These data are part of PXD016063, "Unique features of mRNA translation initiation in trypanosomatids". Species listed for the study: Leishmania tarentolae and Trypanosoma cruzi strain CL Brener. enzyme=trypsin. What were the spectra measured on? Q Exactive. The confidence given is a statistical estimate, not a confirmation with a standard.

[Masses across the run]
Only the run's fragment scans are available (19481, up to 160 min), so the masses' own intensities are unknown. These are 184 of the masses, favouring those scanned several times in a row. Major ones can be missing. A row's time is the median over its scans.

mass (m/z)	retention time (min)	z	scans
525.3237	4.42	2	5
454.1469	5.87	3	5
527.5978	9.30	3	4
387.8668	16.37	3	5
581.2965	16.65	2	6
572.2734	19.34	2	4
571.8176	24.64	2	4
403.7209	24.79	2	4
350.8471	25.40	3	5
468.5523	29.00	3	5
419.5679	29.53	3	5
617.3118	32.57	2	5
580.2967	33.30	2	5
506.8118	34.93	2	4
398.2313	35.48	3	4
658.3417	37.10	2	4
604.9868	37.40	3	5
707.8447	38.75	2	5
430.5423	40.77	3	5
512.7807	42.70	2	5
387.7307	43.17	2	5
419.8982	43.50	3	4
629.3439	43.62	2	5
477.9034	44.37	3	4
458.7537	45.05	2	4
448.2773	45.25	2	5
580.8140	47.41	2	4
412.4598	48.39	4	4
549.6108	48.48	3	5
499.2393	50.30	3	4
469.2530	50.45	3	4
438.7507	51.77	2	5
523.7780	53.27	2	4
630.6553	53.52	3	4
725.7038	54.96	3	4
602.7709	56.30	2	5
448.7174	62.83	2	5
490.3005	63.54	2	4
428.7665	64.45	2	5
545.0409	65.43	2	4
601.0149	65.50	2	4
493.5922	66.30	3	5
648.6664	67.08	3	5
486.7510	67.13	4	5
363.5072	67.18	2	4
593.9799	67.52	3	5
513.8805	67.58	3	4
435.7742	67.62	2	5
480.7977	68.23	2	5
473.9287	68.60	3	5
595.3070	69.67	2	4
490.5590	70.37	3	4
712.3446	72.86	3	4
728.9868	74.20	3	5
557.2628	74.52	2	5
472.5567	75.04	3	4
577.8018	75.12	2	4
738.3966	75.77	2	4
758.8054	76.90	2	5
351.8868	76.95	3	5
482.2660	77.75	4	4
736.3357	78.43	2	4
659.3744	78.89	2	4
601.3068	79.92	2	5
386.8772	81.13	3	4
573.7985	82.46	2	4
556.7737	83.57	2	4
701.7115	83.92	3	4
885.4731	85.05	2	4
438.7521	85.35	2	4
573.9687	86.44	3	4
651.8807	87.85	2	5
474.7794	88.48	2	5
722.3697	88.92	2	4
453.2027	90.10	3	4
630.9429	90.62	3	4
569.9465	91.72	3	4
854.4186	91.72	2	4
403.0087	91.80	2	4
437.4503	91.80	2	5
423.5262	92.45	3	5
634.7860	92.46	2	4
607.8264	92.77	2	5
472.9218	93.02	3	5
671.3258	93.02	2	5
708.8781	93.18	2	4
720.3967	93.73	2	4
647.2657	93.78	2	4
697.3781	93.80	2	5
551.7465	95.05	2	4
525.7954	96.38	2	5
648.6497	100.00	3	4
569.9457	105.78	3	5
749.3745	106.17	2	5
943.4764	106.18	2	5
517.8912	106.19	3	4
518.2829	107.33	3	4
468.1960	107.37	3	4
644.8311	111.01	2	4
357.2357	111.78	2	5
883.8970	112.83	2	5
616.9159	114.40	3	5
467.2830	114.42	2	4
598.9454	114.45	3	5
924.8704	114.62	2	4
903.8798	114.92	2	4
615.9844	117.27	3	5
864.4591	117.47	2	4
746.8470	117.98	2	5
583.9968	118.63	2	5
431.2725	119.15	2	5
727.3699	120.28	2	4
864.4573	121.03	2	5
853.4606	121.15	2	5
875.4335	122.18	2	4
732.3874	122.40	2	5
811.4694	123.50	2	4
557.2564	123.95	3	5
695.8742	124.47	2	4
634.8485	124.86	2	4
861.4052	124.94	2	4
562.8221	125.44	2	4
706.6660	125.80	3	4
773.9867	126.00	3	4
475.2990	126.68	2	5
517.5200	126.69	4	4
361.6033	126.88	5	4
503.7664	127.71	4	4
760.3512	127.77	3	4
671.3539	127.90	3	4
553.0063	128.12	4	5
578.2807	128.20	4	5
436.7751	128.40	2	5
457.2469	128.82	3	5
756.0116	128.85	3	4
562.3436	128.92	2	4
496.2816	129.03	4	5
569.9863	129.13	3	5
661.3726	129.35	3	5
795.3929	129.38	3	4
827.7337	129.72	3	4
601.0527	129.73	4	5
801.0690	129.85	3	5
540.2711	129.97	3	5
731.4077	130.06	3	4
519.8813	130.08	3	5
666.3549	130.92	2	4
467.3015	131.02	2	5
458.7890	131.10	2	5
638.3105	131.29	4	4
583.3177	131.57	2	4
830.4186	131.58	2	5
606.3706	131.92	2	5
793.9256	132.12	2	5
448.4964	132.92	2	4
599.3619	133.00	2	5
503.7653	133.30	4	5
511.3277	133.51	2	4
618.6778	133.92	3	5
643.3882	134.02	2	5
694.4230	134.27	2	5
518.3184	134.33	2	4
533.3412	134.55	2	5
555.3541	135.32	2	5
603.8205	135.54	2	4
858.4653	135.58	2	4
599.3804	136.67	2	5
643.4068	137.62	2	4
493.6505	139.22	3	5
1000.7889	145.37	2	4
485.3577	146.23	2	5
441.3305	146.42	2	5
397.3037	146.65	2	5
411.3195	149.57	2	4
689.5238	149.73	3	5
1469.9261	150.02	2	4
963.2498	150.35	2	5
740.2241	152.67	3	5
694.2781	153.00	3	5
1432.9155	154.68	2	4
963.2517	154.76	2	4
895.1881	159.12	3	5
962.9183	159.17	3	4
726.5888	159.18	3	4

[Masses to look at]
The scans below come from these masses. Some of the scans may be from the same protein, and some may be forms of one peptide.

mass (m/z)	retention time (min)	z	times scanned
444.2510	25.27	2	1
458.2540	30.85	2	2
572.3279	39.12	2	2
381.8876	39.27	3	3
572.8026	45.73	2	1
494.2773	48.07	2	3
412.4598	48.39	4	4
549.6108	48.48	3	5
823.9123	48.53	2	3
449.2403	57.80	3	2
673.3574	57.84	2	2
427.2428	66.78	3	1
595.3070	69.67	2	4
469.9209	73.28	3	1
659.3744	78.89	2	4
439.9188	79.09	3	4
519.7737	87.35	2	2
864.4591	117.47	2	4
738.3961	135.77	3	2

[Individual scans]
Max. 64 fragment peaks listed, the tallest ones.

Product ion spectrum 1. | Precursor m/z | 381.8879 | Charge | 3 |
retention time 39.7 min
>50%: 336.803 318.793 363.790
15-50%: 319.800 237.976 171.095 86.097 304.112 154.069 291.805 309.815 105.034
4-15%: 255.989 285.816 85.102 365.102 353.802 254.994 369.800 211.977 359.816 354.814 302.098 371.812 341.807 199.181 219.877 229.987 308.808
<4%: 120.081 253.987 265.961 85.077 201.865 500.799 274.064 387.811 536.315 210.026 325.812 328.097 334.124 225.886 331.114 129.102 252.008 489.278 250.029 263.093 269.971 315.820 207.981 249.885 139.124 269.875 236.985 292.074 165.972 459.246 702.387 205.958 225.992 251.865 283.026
Identified fragments: 489.278 is y4 | 702.387 is y6 +NV | 459.246 is y8^2+ +NT | 199.181 is a2 | 86.097 is immonium L/I
Peptide call: LLNTNVEGKR
P(correct): 0.90
Not ruled out: none

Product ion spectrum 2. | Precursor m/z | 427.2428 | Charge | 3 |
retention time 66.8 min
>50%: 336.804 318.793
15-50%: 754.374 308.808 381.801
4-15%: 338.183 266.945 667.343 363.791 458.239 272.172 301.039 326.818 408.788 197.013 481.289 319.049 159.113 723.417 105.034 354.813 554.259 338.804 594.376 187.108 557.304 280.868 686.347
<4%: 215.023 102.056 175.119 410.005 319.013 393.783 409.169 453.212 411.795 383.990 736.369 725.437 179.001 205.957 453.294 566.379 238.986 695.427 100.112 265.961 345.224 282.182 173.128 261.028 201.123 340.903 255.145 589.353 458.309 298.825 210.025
Identified fragments: 175.119 is y1 +R | 272.172 is y2 +P | 458.239 is y4 +GE | 557.304 is y5 +V | 686.347 is y6 +E | 481.289 is b4 | 594.376 is b5 +L | 723.417 is b6 +E | 255.145 is y2-NH3 | 453.294 is a4 | 566.379 is a5 | 102.056 is immonium E
Peptide call: NRPLLEVGEPR
P(correct): 0.90
Not ruled out: none
Apparently also in the isolation window: VSLTDYR, charge 2, m/z 427.22; its peaks: 187.108 is b2 | 338.183 is y2 | 453.212 is y3 | 554.259 is y4 | 667.343 is y5 | 754.374 is y6

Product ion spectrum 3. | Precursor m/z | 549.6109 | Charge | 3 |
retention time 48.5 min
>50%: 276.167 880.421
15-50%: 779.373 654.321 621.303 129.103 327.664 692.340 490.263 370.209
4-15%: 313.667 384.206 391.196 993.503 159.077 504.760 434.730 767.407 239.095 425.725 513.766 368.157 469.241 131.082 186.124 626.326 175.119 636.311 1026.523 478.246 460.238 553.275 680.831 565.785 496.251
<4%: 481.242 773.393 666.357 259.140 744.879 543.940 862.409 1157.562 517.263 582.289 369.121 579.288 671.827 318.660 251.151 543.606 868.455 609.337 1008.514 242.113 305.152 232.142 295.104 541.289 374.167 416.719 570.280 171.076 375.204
Identified fragments: 175.119 is y1 +R | 276.167 is y2 +T | 391.196 is y3 +D | 490.263 is y4 +V | 621.303 is y5 +M | 692.340 is y6 +A | 779.373 is y7 +S | 880.421 is y8 +T | 993.503 is y9 +L | 565.785 is y10^2+ +H | 680.831 is y12^2+ +TE | 744.879 is y13^2+ +K | 773.393 is y14^2+ +G | 159.077 is b2 +TG | 517.263 is b5 +KTE | 654.321 is b6 +H | 327.664 is b6^2+ | 767.407 is b7 +L | 384.206 is b7^2+ | 868.455 is b8 +T | 434.730 is b8^2+ | 478.246 is b9^2+ +S | 1026.523 is b10 +A | 513.766 is b10^2+ | 1157.562 is b11 +M | 579.288 is b11^2+ | 259.140 is y2-NH3 | 374.167 is y3-NH3 | 862.409 is y8-H2O | 671.827 is y12-H2O^2+ | 370.209 is b4-H2O | 636.311 is b6-H2O | 318.660 is b6-H2O^2+ | 375.204 is b7-H2O^2+ | 425.725 is b8-H2O^2+ | 469.241 is b9-H2O^2+ | 1008.514 is b10-H2O | 504.760 is b10-H2O^2+ | 570.280 is b11-H2O^2+ | 131.082 is a2 | 626.326 is a6 | 543.606 is precursor-H2O^3+ | 543.940 is precursor-NH3^3+ | 186.124 is int GK | 251.151 is int HL | 368.157 is int TEH | 481.242 is int TEHL | 496.251 is int KTEH
Peptide call: TGKTEHLTSAMVDTR
P(correct): 0.99
Not ruled out: none

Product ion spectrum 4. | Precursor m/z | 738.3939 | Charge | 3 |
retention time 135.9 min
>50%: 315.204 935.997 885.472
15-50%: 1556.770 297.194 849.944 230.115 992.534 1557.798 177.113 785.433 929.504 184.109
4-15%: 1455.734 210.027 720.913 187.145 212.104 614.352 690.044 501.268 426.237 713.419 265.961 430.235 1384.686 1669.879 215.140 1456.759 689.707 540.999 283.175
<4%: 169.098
Identified fragments: 315.204 is y3 +PAK | 430.235 is y4 +D | 501.268 is y5 +A | 614.352 is y6 +I | 713.419 is y7 +V | 929.504 is y9 +SE | 720.913 is y13^2+ | 785.433 is y14^2+ +E | 849.944 is y15^2+ +E | 885.472 is y16^2+ +A | 935.997 is y17^2+ +T | 992.534 is y18^2+ +L | 230.115 is b3 +AGT | 297.194 is y3-H2O | 212.104 is b3-H2O | 426.237 is b5-H2O | 169.098 is int PA | 187.145 is int TL-CO | 215.140 is int TL
Peptide call: AGTLTAEELERISEVIADPAK
P(correct): 0.99
Not ruled out: none

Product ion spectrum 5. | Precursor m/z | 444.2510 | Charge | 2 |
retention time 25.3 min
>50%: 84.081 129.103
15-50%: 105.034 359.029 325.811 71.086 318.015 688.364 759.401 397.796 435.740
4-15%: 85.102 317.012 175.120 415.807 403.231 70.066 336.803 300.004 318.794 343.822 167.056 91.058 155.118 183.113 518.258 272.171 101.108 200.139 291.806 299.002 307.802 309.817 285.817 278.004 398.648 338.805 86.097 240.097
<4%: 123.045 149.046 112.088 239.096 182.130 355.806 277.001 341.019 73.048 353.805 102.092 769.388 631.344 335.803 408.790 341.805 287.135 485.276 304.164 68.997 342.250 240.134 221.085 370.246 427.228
Identified fragments: 175.120 is y1 +R | 304.164 is y2 +E | 403.231 is y3 +V | 518.258 is y4 +D | 631.344 is y5 +I | 688.364 is y6 +G | 759.401 is y7 +A | 200.139 is b2 +KA | 370.246 is b4 +GI | 485.276 is b5 +D | 287.135 is y2-NH3 | 182.130 is b2-H2O | 183.113 is b2-NH3 | 240.134 is b3-NH3 | 101.108 is a1 | 342.250 is a4 | 435.740 is precursor-NH3^2+ | 84.081 is immonium K-NH3 | 86.097 is immonium L/I | 112.088 is immonium R-NH3
Peptide call: KAGIDVER
P(correct): 0.99
Not ruled out: none

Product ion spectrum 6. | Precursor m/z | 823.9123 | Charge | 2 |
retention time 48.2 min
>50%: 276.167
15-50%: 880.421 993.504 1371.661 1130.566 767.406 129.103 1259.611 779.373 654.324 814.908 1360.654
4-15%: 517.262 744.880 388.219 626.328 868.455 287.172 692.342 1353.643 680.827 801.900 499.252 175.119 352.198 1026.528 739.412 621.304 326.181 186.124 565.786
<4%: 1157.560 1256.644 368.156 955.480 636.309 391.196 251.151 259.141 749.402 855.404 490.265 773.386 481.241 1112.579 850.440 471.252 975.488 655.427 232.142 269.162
Same neutral mass as scan 3, in a different charge state and at about the same time. Shared peaks include that scan's y6, y7, y8, y9, y10^2+, y12^2+, y13^2+ and y14^2+.
Identified fragments: 175.119 is y1 +R | 276.167 is y2 +T | 391.196 is y3 +D | 490.265 is y4 +V | 621.304 is y5 +M | 692.342 is y6 +A | 779.373 is y7 +S | 880.421 is y8 +T | 993.504 is y9 +L | 1130.566 is y10 +H | 565.786 is y10^2+ | 1259.611 is y11 +E | 1360.654 is y12 +T | 680.827 is y12^2+ | 744.880 is y13^2+ +K | 773.386 is y14^2+ +G | 287.172 is b3 +TGK | 388.219 is b4 +T | 517.262 is b5 +E | 654.324 is b6 +H | 767.406 is b7 +L | 868.455 is b8 +T | 955.480 is b9 +S | 1026.528 is b10 +A | 1157.560 is b11 +M | 1256.644 is b12 +V | 1371.661 is b13 +D | 259.141 is y2-NH3 | 975.488 is y9-H2O | 269.162 is b3-H2O | 499.252 is b5-H2O | 636.309 is b6-H2O | 749.402 is b7-H2O | 850.440 is b8-H2O | 1353.643 is b13-H2O | 626.328 is a6 | 739.412 is a7 | 814.908 is precursor-H2O^2+ | 186.124 is int GK | 251.151 is int HL | 352.198 is int HLT | 368.156 is int TEH | 481.241 is int TEHL
Peptide call: TGKTEHLTSAMVDTR
P(correct): 0.99
Not ruled out: none

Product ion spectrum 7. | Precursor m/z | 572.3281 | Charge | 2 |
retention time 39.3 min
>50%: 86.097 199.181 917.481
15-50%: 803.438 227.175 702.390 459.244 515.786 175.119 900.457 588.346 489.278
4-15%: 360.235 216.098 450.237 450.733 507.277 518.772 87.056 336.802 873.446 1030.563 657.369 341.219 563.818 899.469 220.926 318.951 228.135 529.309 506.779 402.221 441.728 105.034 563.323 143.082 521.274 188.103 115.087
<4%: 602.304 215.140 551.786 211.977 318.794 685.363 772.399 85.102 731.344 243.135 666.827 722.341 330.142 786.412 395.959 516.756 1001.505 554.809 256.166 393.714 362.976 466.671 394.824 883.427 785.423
The same neutral mass as scan 1, in a different charge state and at about the same time. Shared peaks include scan 1's y4, y6 and y8^2+.
Identified fragments: 175.119 is y1 +R | 360.235 is y3 +GK | 489.278 is y4 +E | 588.346 is y5 +V | 702.390 is y6 +N | 803.438 is y7 +T | 402.221 is y7^2+ | 917.481 is y8 +N | 459.244 is y8^2+ | 1030.563 is y9 +L | 515.786 is y9^2+ | 227.175 is b2 +LL | 341.219 is b3 +N | 685.363 is y6-NH3 | 785.423 is y7-H2O | 786.412 is y7-NH3 | 899.469 is y8-H2O | 900.457 is y8-NH3 | 450.237 is y8-H2O^2+ | 450.733 is y8-NH3^2+ | 506.779 is y9-H2O^2+ | 507.277 is y9-NH3^2+ | 199.181 is a2 | 563.323 is precursor-H2O^2+ | 563.818 is precursor-NH3^2+ | 188.103 is int NT-CO | 216.098 is int NT | 228.135 is int LN | 330.142 is int NTN | 86.097 is immonium L/I | 87.056 is immonium N
Peptide call: LLNTNVEGKR
P(correct): 0.99
Not ruled out: none
Apparently also in the isolation window: AALEETTQTDQPKER, charge 3, m/z 572.95; its peaks: 143.082 is b2 | 256.166 is b3 | 529.309 is y4 | 657.369 is y5 | 772.399 is y6 | 873.446 is y7 | 1001.505 is y8

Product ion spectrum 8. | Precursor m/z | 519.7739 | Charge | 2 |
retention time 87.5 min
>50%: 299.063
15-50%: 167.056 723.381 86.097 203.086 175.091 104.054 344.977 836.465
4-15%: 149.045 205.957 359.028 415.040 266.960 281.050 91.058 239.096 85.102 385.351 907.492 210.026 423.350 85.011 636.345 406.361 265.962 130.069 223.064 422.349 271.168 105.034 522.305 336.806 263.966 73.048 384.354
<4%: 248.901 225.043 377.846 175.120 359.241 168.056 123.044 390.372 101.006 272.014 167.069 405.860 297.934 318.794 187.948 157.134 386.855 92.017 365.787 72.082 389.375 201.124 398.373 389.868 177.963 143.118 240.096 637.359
Identified fragments: 175.120 is y1 +R | 359.241 is y3 +AL | 522.305 is y4 +Y | 636.345 is y5 +N | 723.381 is y6 +S | 836.465 is y7 +L | 203.086 is b2 +MA | 175.091 is a2 | 86.097 is immonium L/I | 104.054 is immonium M
Peptide call: MALSNYALR
P(correct): 0.99
Not ruled out: none

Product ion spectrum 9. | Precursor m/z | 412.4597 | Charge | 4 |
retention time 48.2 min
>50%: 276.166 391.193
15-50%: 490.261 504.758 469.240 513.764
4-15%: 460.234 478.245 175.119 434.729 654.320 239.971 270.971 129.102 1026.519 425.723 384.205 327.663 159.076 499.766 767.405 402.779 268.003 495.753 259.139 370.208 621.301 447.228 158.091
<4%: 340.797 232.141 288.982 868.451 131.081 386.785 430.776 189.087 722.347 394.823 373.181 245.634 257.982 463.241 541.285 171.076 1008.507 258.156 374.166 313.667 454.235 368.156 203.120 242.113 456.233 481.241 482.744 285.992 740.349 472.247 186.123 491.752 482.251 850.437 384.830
The same neutral mass as scan 6, at another charge and at about the same time. Recurring here: scan 6's b7, b8, b10, y1, y2, y3, y4 and y5.
Identified fragments: 175.119 is y1 +R | 276.166 is y2 +T | 391.193 is y3 +D | 490.261 is y4 +V | 245.634 is y4^2+ | 621.301 is y5 +M | 159.076 is b2 +TG | 654.320 is b6 | 327.663 is b6^2+ | 767.405 is b7 +L | 384.205 is b7^2+ | 868.451 is b8 +T | 434.729 is b8^2+ | 478.245 is b9^2+ +S | 1026.519 is b10 +A | 513.764 is b10^2+ | 158.091 is y1-NH3 | 258.156 is y2-H2O | 373.181 is y3-H2O | 374.166 is y3-NH3 | 472.247 is y4-H2O | 370.208 is b4-H2O | 850.437 is b8-H2O | 425.723 is b8-H2O^2+ | 469.240 is b9-H2O^2+ | 1008.507 is b10-H2O | 504.758 is b10-H2O^2+ | 131.081 is a2 | 171.076 is int TS-H2O | 186.123 is int GK | 189.087 is int TS | 368.156 is int TEH | 481.241 is int TEHL
Peptide call: TGKTEHLTSAMVDTR
P(correct): 0.98
Not ruled out: none

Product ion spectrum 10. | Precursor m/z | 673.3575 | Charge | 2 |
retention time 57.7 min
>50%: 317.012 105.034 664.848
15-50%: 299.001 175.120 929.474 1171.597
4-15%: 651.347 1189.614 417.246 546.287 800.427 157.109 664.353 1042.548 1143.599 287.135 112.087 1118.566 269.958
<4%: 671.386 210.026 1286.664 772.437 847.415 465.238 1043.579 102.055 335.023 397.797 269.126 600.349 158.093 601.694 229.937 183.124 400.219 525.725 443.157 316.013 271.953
Identified fragments: 175.120 is y1 +R | 417.246 is y3 +LE | 546.287 is y4 +E | 847.415 is y7 +TAE | 1118.566 is y10 +GTL | 1189.614 is y11 +A | 600.349 is b6 | 671.386 is b7 +A | 800.427 is b8 +E | 929.474 is b9 +E | 465.238 is b9^2+ | 1042.548 is b10 +L | 1171.597 is b11 +E | 157.109 is y1-H2O | 158.093 is y1-NH3 | 287.135 is y2-NH3 | 400.219 is y3-NH3 | 772.437 is a8 | 1143.599 is a11 | 664.353 is precursor-H2O^2+ | 664.848 is precursor-NH3^2+ | 102.055 is immonium E | 112.087 is immonium R-NH3
Peptide call: RAGTLTAEELER
P(correct): 0.99
Not ruled out: none

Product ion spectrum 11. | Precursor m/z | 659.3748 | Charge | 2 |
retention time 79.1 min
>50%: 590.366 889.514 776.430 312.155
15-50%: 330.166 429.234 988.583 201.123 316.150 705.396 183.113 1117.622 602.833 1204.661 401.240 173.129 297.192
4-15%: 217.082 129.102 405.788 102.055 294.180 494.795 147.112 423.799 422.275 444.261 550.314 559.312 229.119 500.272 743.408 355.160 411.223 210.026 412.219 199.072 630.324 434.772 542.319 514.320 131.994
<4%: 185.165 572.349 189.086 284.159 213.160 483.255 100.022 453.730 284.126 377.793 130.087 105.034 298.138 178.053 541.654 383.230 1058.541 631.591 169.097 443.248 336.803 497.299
Identified fragments: 147.112 is y1 +K | 294.180 is y2 +F | 422.275 is y3 +K | 590.366 is y5 +PA | 705.396 is y6 +D | 776.430 is y7 +A | 889.514 is y8 +I | 988.583 is y9 +V | 494.795 is y9^2+ | 1117.622 is y10 +E | 559.312 is y10^2+ | 1204.661 is y11 +S | 602.833 is y11^2+ | 201.123 is b2 +IS | 330.166 is b3 +E | 429.234 is b4 +V | 542.319 is b5 +I | 129.102 is y1-H2O | 130.087 is y1-NH3 | 550.314 is y10-H2O^2+ | 183.113 is b2-H2O | 312.155 is b3-H2O | 411.223 is b4-H2O | 173.129 is a2 | 401.240 is a4 | 514.320 is a5 | 169.097 is int PA | 185.165 is int VI-CO | 189.086 is int SE-CO | 199.072 is int SE-H2O | 213.160 is int VI | 217.082 is int SE | 229.119 is int EV | 284.126 is int ADP | 297.192 is int PAK | 298.138 is int SEV-H2O | 316.150 is int SEV | 355.160 is int ADPA | 412.219 is int DPAK | 444.261 is int PAKF | 102.055 is immonium E
Peptide call: ISEVIADPAKFK
P(correct): 0.99
Not ruled out: none

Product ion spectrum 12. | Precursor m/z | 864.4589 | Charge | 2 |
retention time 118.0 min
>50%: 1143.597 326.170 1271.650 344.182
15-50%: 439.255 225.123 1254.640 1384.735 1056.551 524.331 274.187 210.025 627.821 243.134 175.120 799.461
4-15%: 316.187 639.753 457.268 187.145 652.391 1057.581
Identified fragments: 175.120 is y1 +R | 274.187 is y2 +V | 524.331 is y4 +HI | 652.391 is y5 +Q | 799.461 is y6 +F | 1056.551 is y8 +EQ | 1143.597 is y9 +S | 1271.650 is y10 +Q | 1384.735 is y11 +L | 243.134 is b2 +(ac)-SL | 344.182 is b3 +T | 457.268 is b4 +L | 627.821 is y10-NH3^2+ | 225.123 is b2-H2O | 326.170 is b3-H2O | 439.255 is b4-H2O | 316.187 is a3
Peptide call: (ac)-SLTLQSEQFQHIVR
P(correct): 0.99
Not ruled out: none

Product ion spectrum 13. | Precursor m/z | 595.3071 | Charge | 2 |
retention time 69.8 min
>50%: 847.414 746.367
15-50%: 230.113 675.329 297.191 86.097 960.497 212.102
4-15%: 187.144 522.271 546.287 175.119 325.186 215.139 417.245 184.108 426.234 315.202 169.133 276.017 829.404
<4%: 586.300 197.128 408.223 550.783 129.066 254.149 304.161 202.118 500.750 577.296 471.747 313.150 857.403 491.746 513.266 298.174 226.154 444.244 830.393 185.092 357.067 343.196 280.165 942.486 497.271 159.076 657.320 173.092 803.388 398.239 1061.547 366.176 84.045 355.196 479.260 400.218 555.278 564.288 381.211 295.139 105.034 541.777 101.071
Compared with scan 10, this peptide measures about 156.10 Da lighter. Shared peaks include that scan's y1, y3, y4 and y7. Shifted by that mass: that scan's b6 to 444.244 (b5 here).
Identified fragments: 175.119 is y1 +R | 304.161 is y2 +E | 417.245 is y3 +L | 546.287 is y4 +E | 675.329 is y5 +E | 746.367 is y6 +A | 847.414 is y7 +T | 960.497 is y8 +L | 1061.547 is y9 +T | 129.066 is b2 +AG | 230.113 is b3 +T | 343.196 is b4 +L | 444.244 is b5 +T | 400.218 is y3-NH3 | 657.320 is y5-H2O | 829.404 is y7-H2O | 830.393 is y7-NH3 | 942.486 is y8-H2O | 471.747 is y8-H2O^2+ | 522.271 is y9-H2O^2+ | 550.783 is y10-H2O^2+ | 212.102 is b3-H2O | 325.186 is b4-H2O | 426.234 is b5-H2O | 497.271 is b6-H2O | 101.071 is a2 | 202.118 is a3 | 315.202 is a4 | 586.300 is precursor-H2O^2+ | 159.076 is int GT | 173.092 is int TA | 187.144 is int TL-CO | 197.128 is int TL-H2O | 215.139 is int TL | 84.045 is immonium E-H2O | 86.097 is immonium L/I
Peptide call: AGTLTAEELER
P(correct): 0.99
Not ruled out: none

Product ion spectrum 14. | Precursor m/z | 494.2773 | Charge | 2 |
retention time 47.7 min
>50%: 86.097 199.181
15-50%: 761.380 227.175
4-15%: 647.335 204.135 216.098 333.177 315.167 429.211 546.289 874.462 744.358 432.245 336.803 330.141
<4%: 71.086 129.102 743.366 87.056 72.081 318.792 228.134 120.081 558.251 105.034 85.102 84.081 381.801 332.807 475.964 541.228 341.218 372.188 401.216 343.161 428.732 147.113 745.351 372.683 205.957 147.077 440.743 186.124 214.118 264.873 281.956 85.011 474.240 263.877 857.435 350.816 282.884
Against scan 7, this peptide measures about 156.10 Da lighter. Recurring here: scan 7's b2 and b3. Shifted by that mass: that scan's y3 to 204.135 (y2 here), y4 to 333.177 (y3 here), y5 to 432.245 (y4 here), y6 to 546.289 (y5 here), y7 to 647.335 (y6 here).
Identified fragments: 147.113 is y1 +K | 204.135 is y2 +G | 333.177 is y3 +E | 432.245 is y4 +V | 546.289 is y5 +N | 647.335 is y6 +T | 761.380 is y7 +N | 874.462 is y8 +L | 227.175 is b2 +LL | 341.218 is b3 +N | 129.102 is y1-H2O | 186.124 is y2-H2O | 315.167 is y3-H2O | 743.366 is y7-H2O | 744.358 is y7-NH3 | 372.188 is y7-H2O^2+ | 372.683 is y7-NH3^2+ | 857.435 is y8-NH3 | 428.732 is y8-H2O^2+ | 199.181 is a2 | 214.118 is int NV | 216.098 is int NT | 228.134 is int LN | 330.141 is int NTN | 343.161 is int NVE | 429.211 is int NTNV | 72.081 is immonium V | 84.081 is immonium K-NH3 | 86.097 is immonium L/I | 87.056 is immonium N
Peptide call: LLNTNVEGK
P(correct): 0.99
Not ruled out: none

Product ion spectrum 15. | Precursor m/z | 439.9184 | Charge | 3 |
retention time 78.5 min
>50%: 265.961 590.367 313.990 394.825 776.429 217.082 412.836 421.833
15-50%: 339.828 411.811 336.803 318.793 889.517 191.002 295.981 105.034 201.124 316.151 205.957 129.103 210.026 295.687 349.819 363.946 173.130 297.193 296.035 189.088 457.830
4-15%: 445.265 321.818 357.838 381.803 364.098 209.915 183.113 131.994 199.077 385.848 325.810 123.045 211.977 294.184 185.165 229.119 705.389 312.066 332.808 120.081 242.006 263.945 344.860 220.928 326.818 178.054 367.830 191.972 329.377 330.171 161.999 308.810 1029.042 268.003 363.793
The same neutral mass as scan 11, in a different charge state. The peaks in common include that scan's b2, b3, y2, y5, y6, y7 and y8.
Identified fragments: 294.184 is y2 +FK | 590.367 is y5 +PAK | 295.687 is y5^2+ | 705.389 is y6 +D | 776.429 is y7 +A | 889.517 is y8 +I | 445.265 is y8^2+ | 201.124 is b2 +IS | 330.171 is b3 +E | 129.103 is y1-H2O | 183.113 is b2-H2O | 173.130 is a2 | 297.193 is int PAK | 316.151 is int SEV | 120.081 is immonium F
Peptide call: ISEVIADPAKFK
P(correct): 0.99
Not ruled out: none

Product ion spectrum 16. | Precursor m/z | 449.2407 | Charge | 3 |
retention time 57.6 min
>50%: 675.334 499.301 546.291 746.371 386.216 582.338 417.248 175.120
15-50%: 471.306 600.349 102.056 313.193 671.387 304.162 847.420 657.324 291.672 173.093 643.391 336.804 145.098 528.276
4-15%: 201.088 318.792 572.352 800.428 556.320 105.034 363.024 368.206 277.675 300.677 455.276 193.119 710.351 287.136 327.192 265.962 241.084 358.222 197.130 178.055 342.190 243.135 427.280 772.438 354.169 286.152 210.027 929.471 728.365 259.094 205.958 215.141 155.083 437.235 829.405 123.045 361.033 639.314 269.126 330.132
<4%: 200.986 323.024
The same neutral mass as scan 10, at another charge and at about the same time. The peaks in common include that scan's b6, b7, b8, b9, y1, y3, y4 and y7.
Identified fragments: 175.120 is y1 +R | 304.162 is y2 +E | 417.248 is y3 +L | 546.291 is y4 +E | 675.334 is y5 +E | 746.371 is y6 +A | 847.420 is y7 +T | 386.216 is b4 | 499.301 is b5 +L | 600.349 is b6 +T | 300.677 is b6^2+ | 671.387 is b7 +A | 800.428 is b8 +E | 929.471 is b9 +E | 286.152 is y2-H2O | 287.136 is y2-NH3 | 528.276 is y4-H2O | 657.324 is y5-H2O | 728.365 is y6-H2O | 829.405 is y7-H2O | 368.206 is b4-H2O | 582.338 is b6-H2O | 291.672 is b6-H2O^2+ | 327.192 is b7-H2O^2+ | 358.222 is a4 | 471.306 is a5 | 572.352 is a6 | 643.391 is a7 | 772.438 is a8 | 145.098 is int TA-CO | 155.083 is int TA-H2O | 173.093 is int TA | 197.130 is int TL-H2O | 201.088 is int AE | 215.141 is int TL | 241.084 is int EE-H2O | 243.135 is int EL | 259.094 is int EE | 330.132 is int AEE | 102.056 is immonium E
Peptide call: RAGTLTAEELER
P(correct): 0.99
Not ruled out: none

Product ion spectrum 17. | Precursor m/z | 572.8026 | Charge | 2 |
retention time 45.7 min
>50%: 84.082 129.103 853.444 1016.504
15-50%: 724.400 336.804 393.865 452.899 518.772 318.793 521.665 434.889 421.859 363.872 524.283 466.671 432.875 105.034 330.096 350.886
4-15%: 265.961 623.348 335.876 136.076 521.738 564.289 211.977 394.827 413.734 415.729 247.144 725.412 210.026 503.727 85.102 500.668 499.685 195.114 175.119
Identified fragments: 175.119 is y1 +R | 524.283 is y4 +YVS | 623.348 is y5 +V | 724.400 is y6 +T | 853.444 is y7 +E | 1016.504 is y8 +Y | 564.289 is precursor-NH3^2+ | 84.082 is immonium K-NH3 | 136.076 is immonium Y
Peptide call: KYETVYVSR
P(correct): 0.99
Not ruled out: none

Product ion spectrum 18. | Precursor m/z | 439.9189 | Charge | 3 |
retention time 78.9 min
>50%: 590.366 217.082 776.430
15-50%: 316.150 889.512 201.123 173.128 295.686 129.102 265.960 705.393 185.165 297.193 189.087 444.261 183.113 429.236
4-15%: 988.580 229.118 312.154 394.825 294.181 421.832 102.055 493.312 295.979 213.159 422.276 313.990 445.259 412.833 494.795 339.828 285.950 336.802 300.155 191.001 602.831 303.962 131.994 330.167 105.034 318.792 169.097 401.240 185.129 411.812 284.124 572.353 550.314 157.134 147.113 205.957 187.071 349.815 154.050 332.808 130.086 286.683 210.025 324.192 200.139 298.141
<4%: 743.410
The same neutral mass as scan 11, at another charge and at about the same time. Shared peaks include that scan's y3, y5, y6, y7, y8, y9, y9^2+ and y11^2+.
Identified fragments: 147.113 is y1 +K | 294.181 is y2 +F | 422.276 is y3 +K | 493.312 is y4 +A | 590.366 is y5 +P | 295.686 is y5^2+ | 705.393 is y6 +D | 776.430 is y7 +A | 889.512 is y8 +I | 445.259 is y8^2+ | 988.580 is y9 +V | 494.795 is y9^2+ | 602.831 is y11^2+ +SE | 201.123 is b2 +IS | 330.167 is b3 +E | 429.236 is b4 +V | 129.102 is y1-H2O | 130.086 is y1-NH3 | 550.314 is y10-H2O^2+ | 183.113 is b2-H2O | 312.154 is b3-H2O | 173.128 is a2 | 401.240 is a4 | 157.134 is int IA-CO | 169.097 is int PA | 185.129 is int IA | 185.165 is int VI-CO | 187.071 is int AD | 189.087 is int SE-CO | 200.139 is int AK | 213.159 is int VI | 217.082 is int SE | 229.118 is int EV | 284.124 is int ADP | 297.193 is int PAK | 298.141 is int SEV-H2O | 300.155 is int IAD | 316.150 is int SEV | 444.261 is int PAKF | 102.055 is immonium E
Peptide call: ISEVIADPAKFK
P(correct): 0.99
Not ruled out: none

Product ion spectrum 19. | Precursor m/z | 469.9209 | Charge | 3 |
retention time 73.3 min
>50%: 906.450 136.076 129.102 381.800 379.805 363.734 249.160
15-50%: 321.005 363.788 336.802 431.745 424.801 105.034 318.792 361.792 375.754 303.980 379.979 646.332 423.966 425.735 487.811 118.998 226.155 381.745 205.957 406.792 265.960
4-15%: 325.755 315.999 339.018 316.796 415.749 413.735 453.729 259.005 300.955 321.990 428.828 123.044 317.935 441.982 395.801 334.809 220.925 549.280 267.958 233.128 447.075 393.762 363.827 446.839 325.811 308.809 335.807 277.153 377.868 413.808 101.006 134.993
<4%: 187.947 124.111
Identified fragments: 549.280 is y4 | 646.332 is y5 +P | 906.450 is y7 +PY | 453.729 is y7^2+ | 377.868 is y9^3+ +PK | 277.153 is b2 +YL | 249.160 is a2 | 136.076 is immonium Y
Peptide call: YLPKPYPC(cam)TIR
P(correct): 0.90
Not ruled out: none

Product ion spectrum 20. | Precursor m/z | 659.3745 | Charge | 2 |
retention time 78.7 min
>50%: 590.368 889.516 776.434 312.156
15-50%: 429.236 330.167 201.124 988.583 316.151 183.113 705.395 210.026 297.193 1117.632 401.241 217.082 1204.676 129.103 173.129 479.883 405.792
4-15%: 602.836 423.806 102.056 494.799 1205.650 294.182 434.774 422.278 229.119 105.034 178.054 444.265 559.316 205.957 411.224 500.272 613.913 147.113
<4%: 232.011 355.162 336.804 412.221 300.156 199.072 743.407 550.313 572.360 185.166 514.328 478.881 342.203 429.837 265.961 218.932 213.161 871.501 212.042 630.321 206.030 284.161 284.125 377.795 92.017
Same neutral mass as scan 18, at another charge and at about the same time. Recurring here: that scan's y3, y5, y6, y7, y8, y9, y9^2+ and y11^2+.
Identified fragments: 147.113 is y1 +K | 294.182 is y2 +F | 422.278 is y3 +K | 590.368 is y5 +PA | 705.395 is y6 +D | 776.434 is y7 +A | 889.516 is y8 +I | 988.583 is y9 +V | 494.799 is y9^2+ | 1117.632 is y10 +E | 559.316 is y10^2+ | 602.836 is y11^2+ +S | 201.124 is b2 +IS | 330.167 is b3 +E | 429.236 is b4 +V | 129.103 is y1-H2O | 871.501 is y8-H2O | 550.313 is y10-H2O^2+ | 183.113 is b2-H2O | 312.156 is b3-H2O | 411.224 is b4-H2O | 173.129 is a2 | 401.241 is a4 | 185.166 is int VI-CO | 199.072 is int SE-H2O | 213.161 is int VI | 217.082 is int SE | 229.119 is int EV | 284.125 is int ADP | 297.193 is int PAK | 300.156 is int IAD | 316.151 is int SEV | 342.203 is int EVI | 355.162 is int ADPA | 412.221 is int DPAK | 444.265 is int PAKF | 102.056 is immonium E
Peptide call: ISEVIADPAKFK
P(correct): 0.99
Not ruled out: none

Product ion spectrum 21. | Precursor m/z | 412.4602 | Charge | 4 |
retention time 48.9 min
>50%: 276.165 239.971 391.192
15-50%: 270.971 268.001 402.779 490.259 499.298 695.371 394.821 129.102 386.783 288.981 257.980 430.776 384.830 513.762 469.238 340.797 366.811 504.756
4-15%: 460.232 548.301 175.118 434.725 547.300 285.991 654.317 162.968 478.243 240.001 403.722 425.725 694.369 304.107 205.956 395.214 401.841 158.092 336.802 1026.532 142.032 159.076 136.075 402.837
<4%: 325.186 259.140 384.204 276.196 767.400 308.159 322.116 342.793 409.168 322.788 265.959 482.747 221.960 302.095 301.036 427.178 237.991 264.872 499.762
Same neutral mass as scan 3, in a different charge state and at about the same time. The peaks in common include scan 3's b7^2+, b8^2+, b9^2+, b10^2+, y1, y2, y3 and y4.
Identified fragments: 175.118 is y1 +R | 276.165 is y2 +T | 391.192 is y3 +D | 490.259 is y4 +V | 159.076 is b2 +TG | 654.317 is b6 | 767.400 is b7 +L | 384.204 is b7^2+ | 434.725 is b8^2+ +T | 478.243 is b9^2+ +S | 513.762 is b10^2+ +A | 158.092 is y1-NH3 | 259.140 is y2-NH3 | 425.725 is b8-H2O^2+ | 469.238 is b9-H2O^2+ | 504.756 is b10-H2O^2+
Peptide call: TGKTEHLTSAMVDTR
P(correct): 0.99
Not ruled out: none

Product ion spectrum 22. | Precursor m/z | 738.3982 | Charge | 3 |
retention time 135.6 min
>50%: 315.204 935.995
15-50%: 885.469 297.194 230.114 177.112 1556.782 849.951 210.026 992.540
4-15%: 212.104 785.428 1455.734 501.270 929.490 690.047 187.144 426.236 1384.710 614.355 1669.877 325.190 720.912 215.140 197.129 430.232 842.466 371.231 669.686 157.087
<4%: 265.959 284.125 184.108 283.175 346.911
The same precursor as scan 4 and at about the same time. The peaks in common include scan 4's y6, y9, y13^2+, y14^2+, y15^2+, y16^2+, y17^2+ and y18^2+.
Identified fragments: 315.204 is y3 +PAK | 430.232 is y4 +D | 501.270 is y5 +A | 614.355 is y6 +I | 842.466 is y8 +EV | 929.490 is y9 +S | 720.912 is y13^2+ | 785.428 is y14^2+ +E | 849.951 is y15^2+ +E | 885.469 is y16^2+ +A | 935.995 is y17^2+ +T | 992.540 is y18^2+ +L | 230.114 is b3 +AGT | 297.194 is y3-H2O | 212.104 is b3-H2O | 325.190 is b4-H2O | 426.236 is b5-H2O | 187.144 is int TL-CO | 197.129 is int TL-H2O | 215.140 is int TL | 284.125 is int ADP
Peptide call: AGTLTAEELERISEVIADPAK
P(correct): 0.90
Not ruled out: none

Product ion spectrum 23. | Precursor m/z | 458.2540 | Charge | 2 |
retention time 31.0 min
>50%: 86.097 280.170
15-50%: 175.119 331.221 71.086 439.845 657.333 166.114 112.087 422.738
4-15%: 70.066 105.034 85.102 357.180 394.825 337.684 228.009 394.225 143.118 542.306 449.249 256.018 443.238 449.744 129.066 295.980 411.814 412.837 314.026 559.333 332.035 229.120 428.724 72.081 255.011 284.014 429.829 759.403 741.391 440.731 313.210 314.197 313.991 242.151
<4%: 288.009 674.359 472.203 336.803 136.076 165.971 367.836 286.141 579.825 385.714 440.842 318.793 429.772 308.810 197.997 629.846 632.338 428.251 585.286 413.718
Identified fragments: 175.119 is y1 +R | 331.221 is y2 +R | 559.333 is y4 +VE | 280.170 is y4^2+ | 674.359 is y5 +D | 337.684 is y5^2+ | 394.225 is y6^2+ +I | 422.738 is y7^2+ +G | 129.066 is b2 +AG | 242.151 is b3 +I | 357.180 is b4 +D | 585.286 is b6 +VE | 741.391 is b7 +R | 313.210 is y2-H2O | 314.197 is y2-NH3 | 443.238 is y3-NH3 | 542.306 is y4-NH3 | 657.333 is y5-NH3 | 385.714 is y6-NH3^2+ | 449.249 is precursor-H2O^2+ | 449.744 is precursor-NH3^2+ | 229.120 is int ID | 286.141 is int GID | 72.081 is immonium V | 86.097 is immonium L/I | 112.087 is immonium R-NH3
Peptide call: AGIDVERR
P(correct): 0.99
Not ruled out: none

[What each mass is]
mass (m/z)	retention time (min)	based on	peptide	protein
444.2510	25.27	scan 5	KAGIDVER	40S ribosomal protein S18, putative (Q4E093)
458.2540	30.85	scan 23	AGIDVERR	40S ribosomal protein S18, putative (Q4E093)
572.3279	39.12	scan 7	LLNTNVEGKR	40S ribosomal protein S18, putative (Q4E093)
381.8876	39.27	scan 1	LLNTNVEGKR	40S ribosomal protein S18, putative (Q4E093)
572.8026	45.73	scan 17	KYETVYVSR	Ribosomal protein L9 domain-containing protein (Q4CMC0)
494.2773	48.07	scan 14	LLNTNVEGK	40S ribosomal protein S18, putative (Q4E093)
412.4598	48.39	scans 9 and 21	TGKTEHLTSAMVDTR	40S ribosomal protein S18, putative (Q4E093)
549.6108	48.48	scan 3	TGKTEHLTSAMVDTR	40S ribosomal protein S18, putative (Q4E093)
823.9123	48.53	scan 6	TGKTEHLTSAMVDTR	40S ribosomal protein S18, putative (Q4E093)
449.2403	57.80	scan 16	RAGTLTAEELER	40S ribosomal protein S18, putative (Q4E093)
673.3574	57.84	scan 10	RAGTLTAEELER	40S ribosomal protein S18, putative (Q4E093)
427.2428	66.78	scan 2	NRPLLEVGEPR	Ribosomal protein L9 domain-containing protein (Q4CMC0)
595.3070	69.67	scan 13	AGTLTAEELER	40S ribosomal protein S18, putative (Q4E093)
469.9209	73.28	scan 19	YLPKPYPC(cam)TIR	Ribosomal protein L9 domain-containing protein (Q4CMC0)
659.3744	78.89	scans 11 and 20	ISEVIADPAKFK	40S ribosomal protein S18, putative (Q4E093)
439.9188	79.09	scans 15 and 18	ISEVIADPAKFK	40S ribosomal protein S18, putative (Q4E093)
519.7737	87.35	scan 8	MALSNYALR	Ribosomal protein L9 domain-containing protein (Q4CMC0)
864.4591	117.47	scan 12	(ac)-SLTLQSEQFQHIVR	40S ribosomal protein S18, putative (Q4E093)
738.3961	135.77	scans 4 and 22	AGTLTAEELERISEVIADPAK	40S ribosomal protein S18, putative (Q4E093)

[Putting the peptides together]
- Scans 1, 3, 4, 5, 6, 7, 9, 10, 11, 12, 13, 14, 15, 16, 18, 20, 21, 22 and 23: 10 peptides of 40S ribosomal protein S18, putative (Tc00.1047053506679.100, Q4E093, Trypanosoma cruzi). These scans cover residues 2-25, 48-79 and 93-107 of its 153 residues.
- Scans 2, 8, 17 and 19: 4 peptides of Ribosomal protein L9 domain-containing protein (Tc00.1047053504141.20, Q4CMC0, Trypanosoma cruzi). These scans cover residues 55-63, 85-106 and 133-141 of its 263 residues.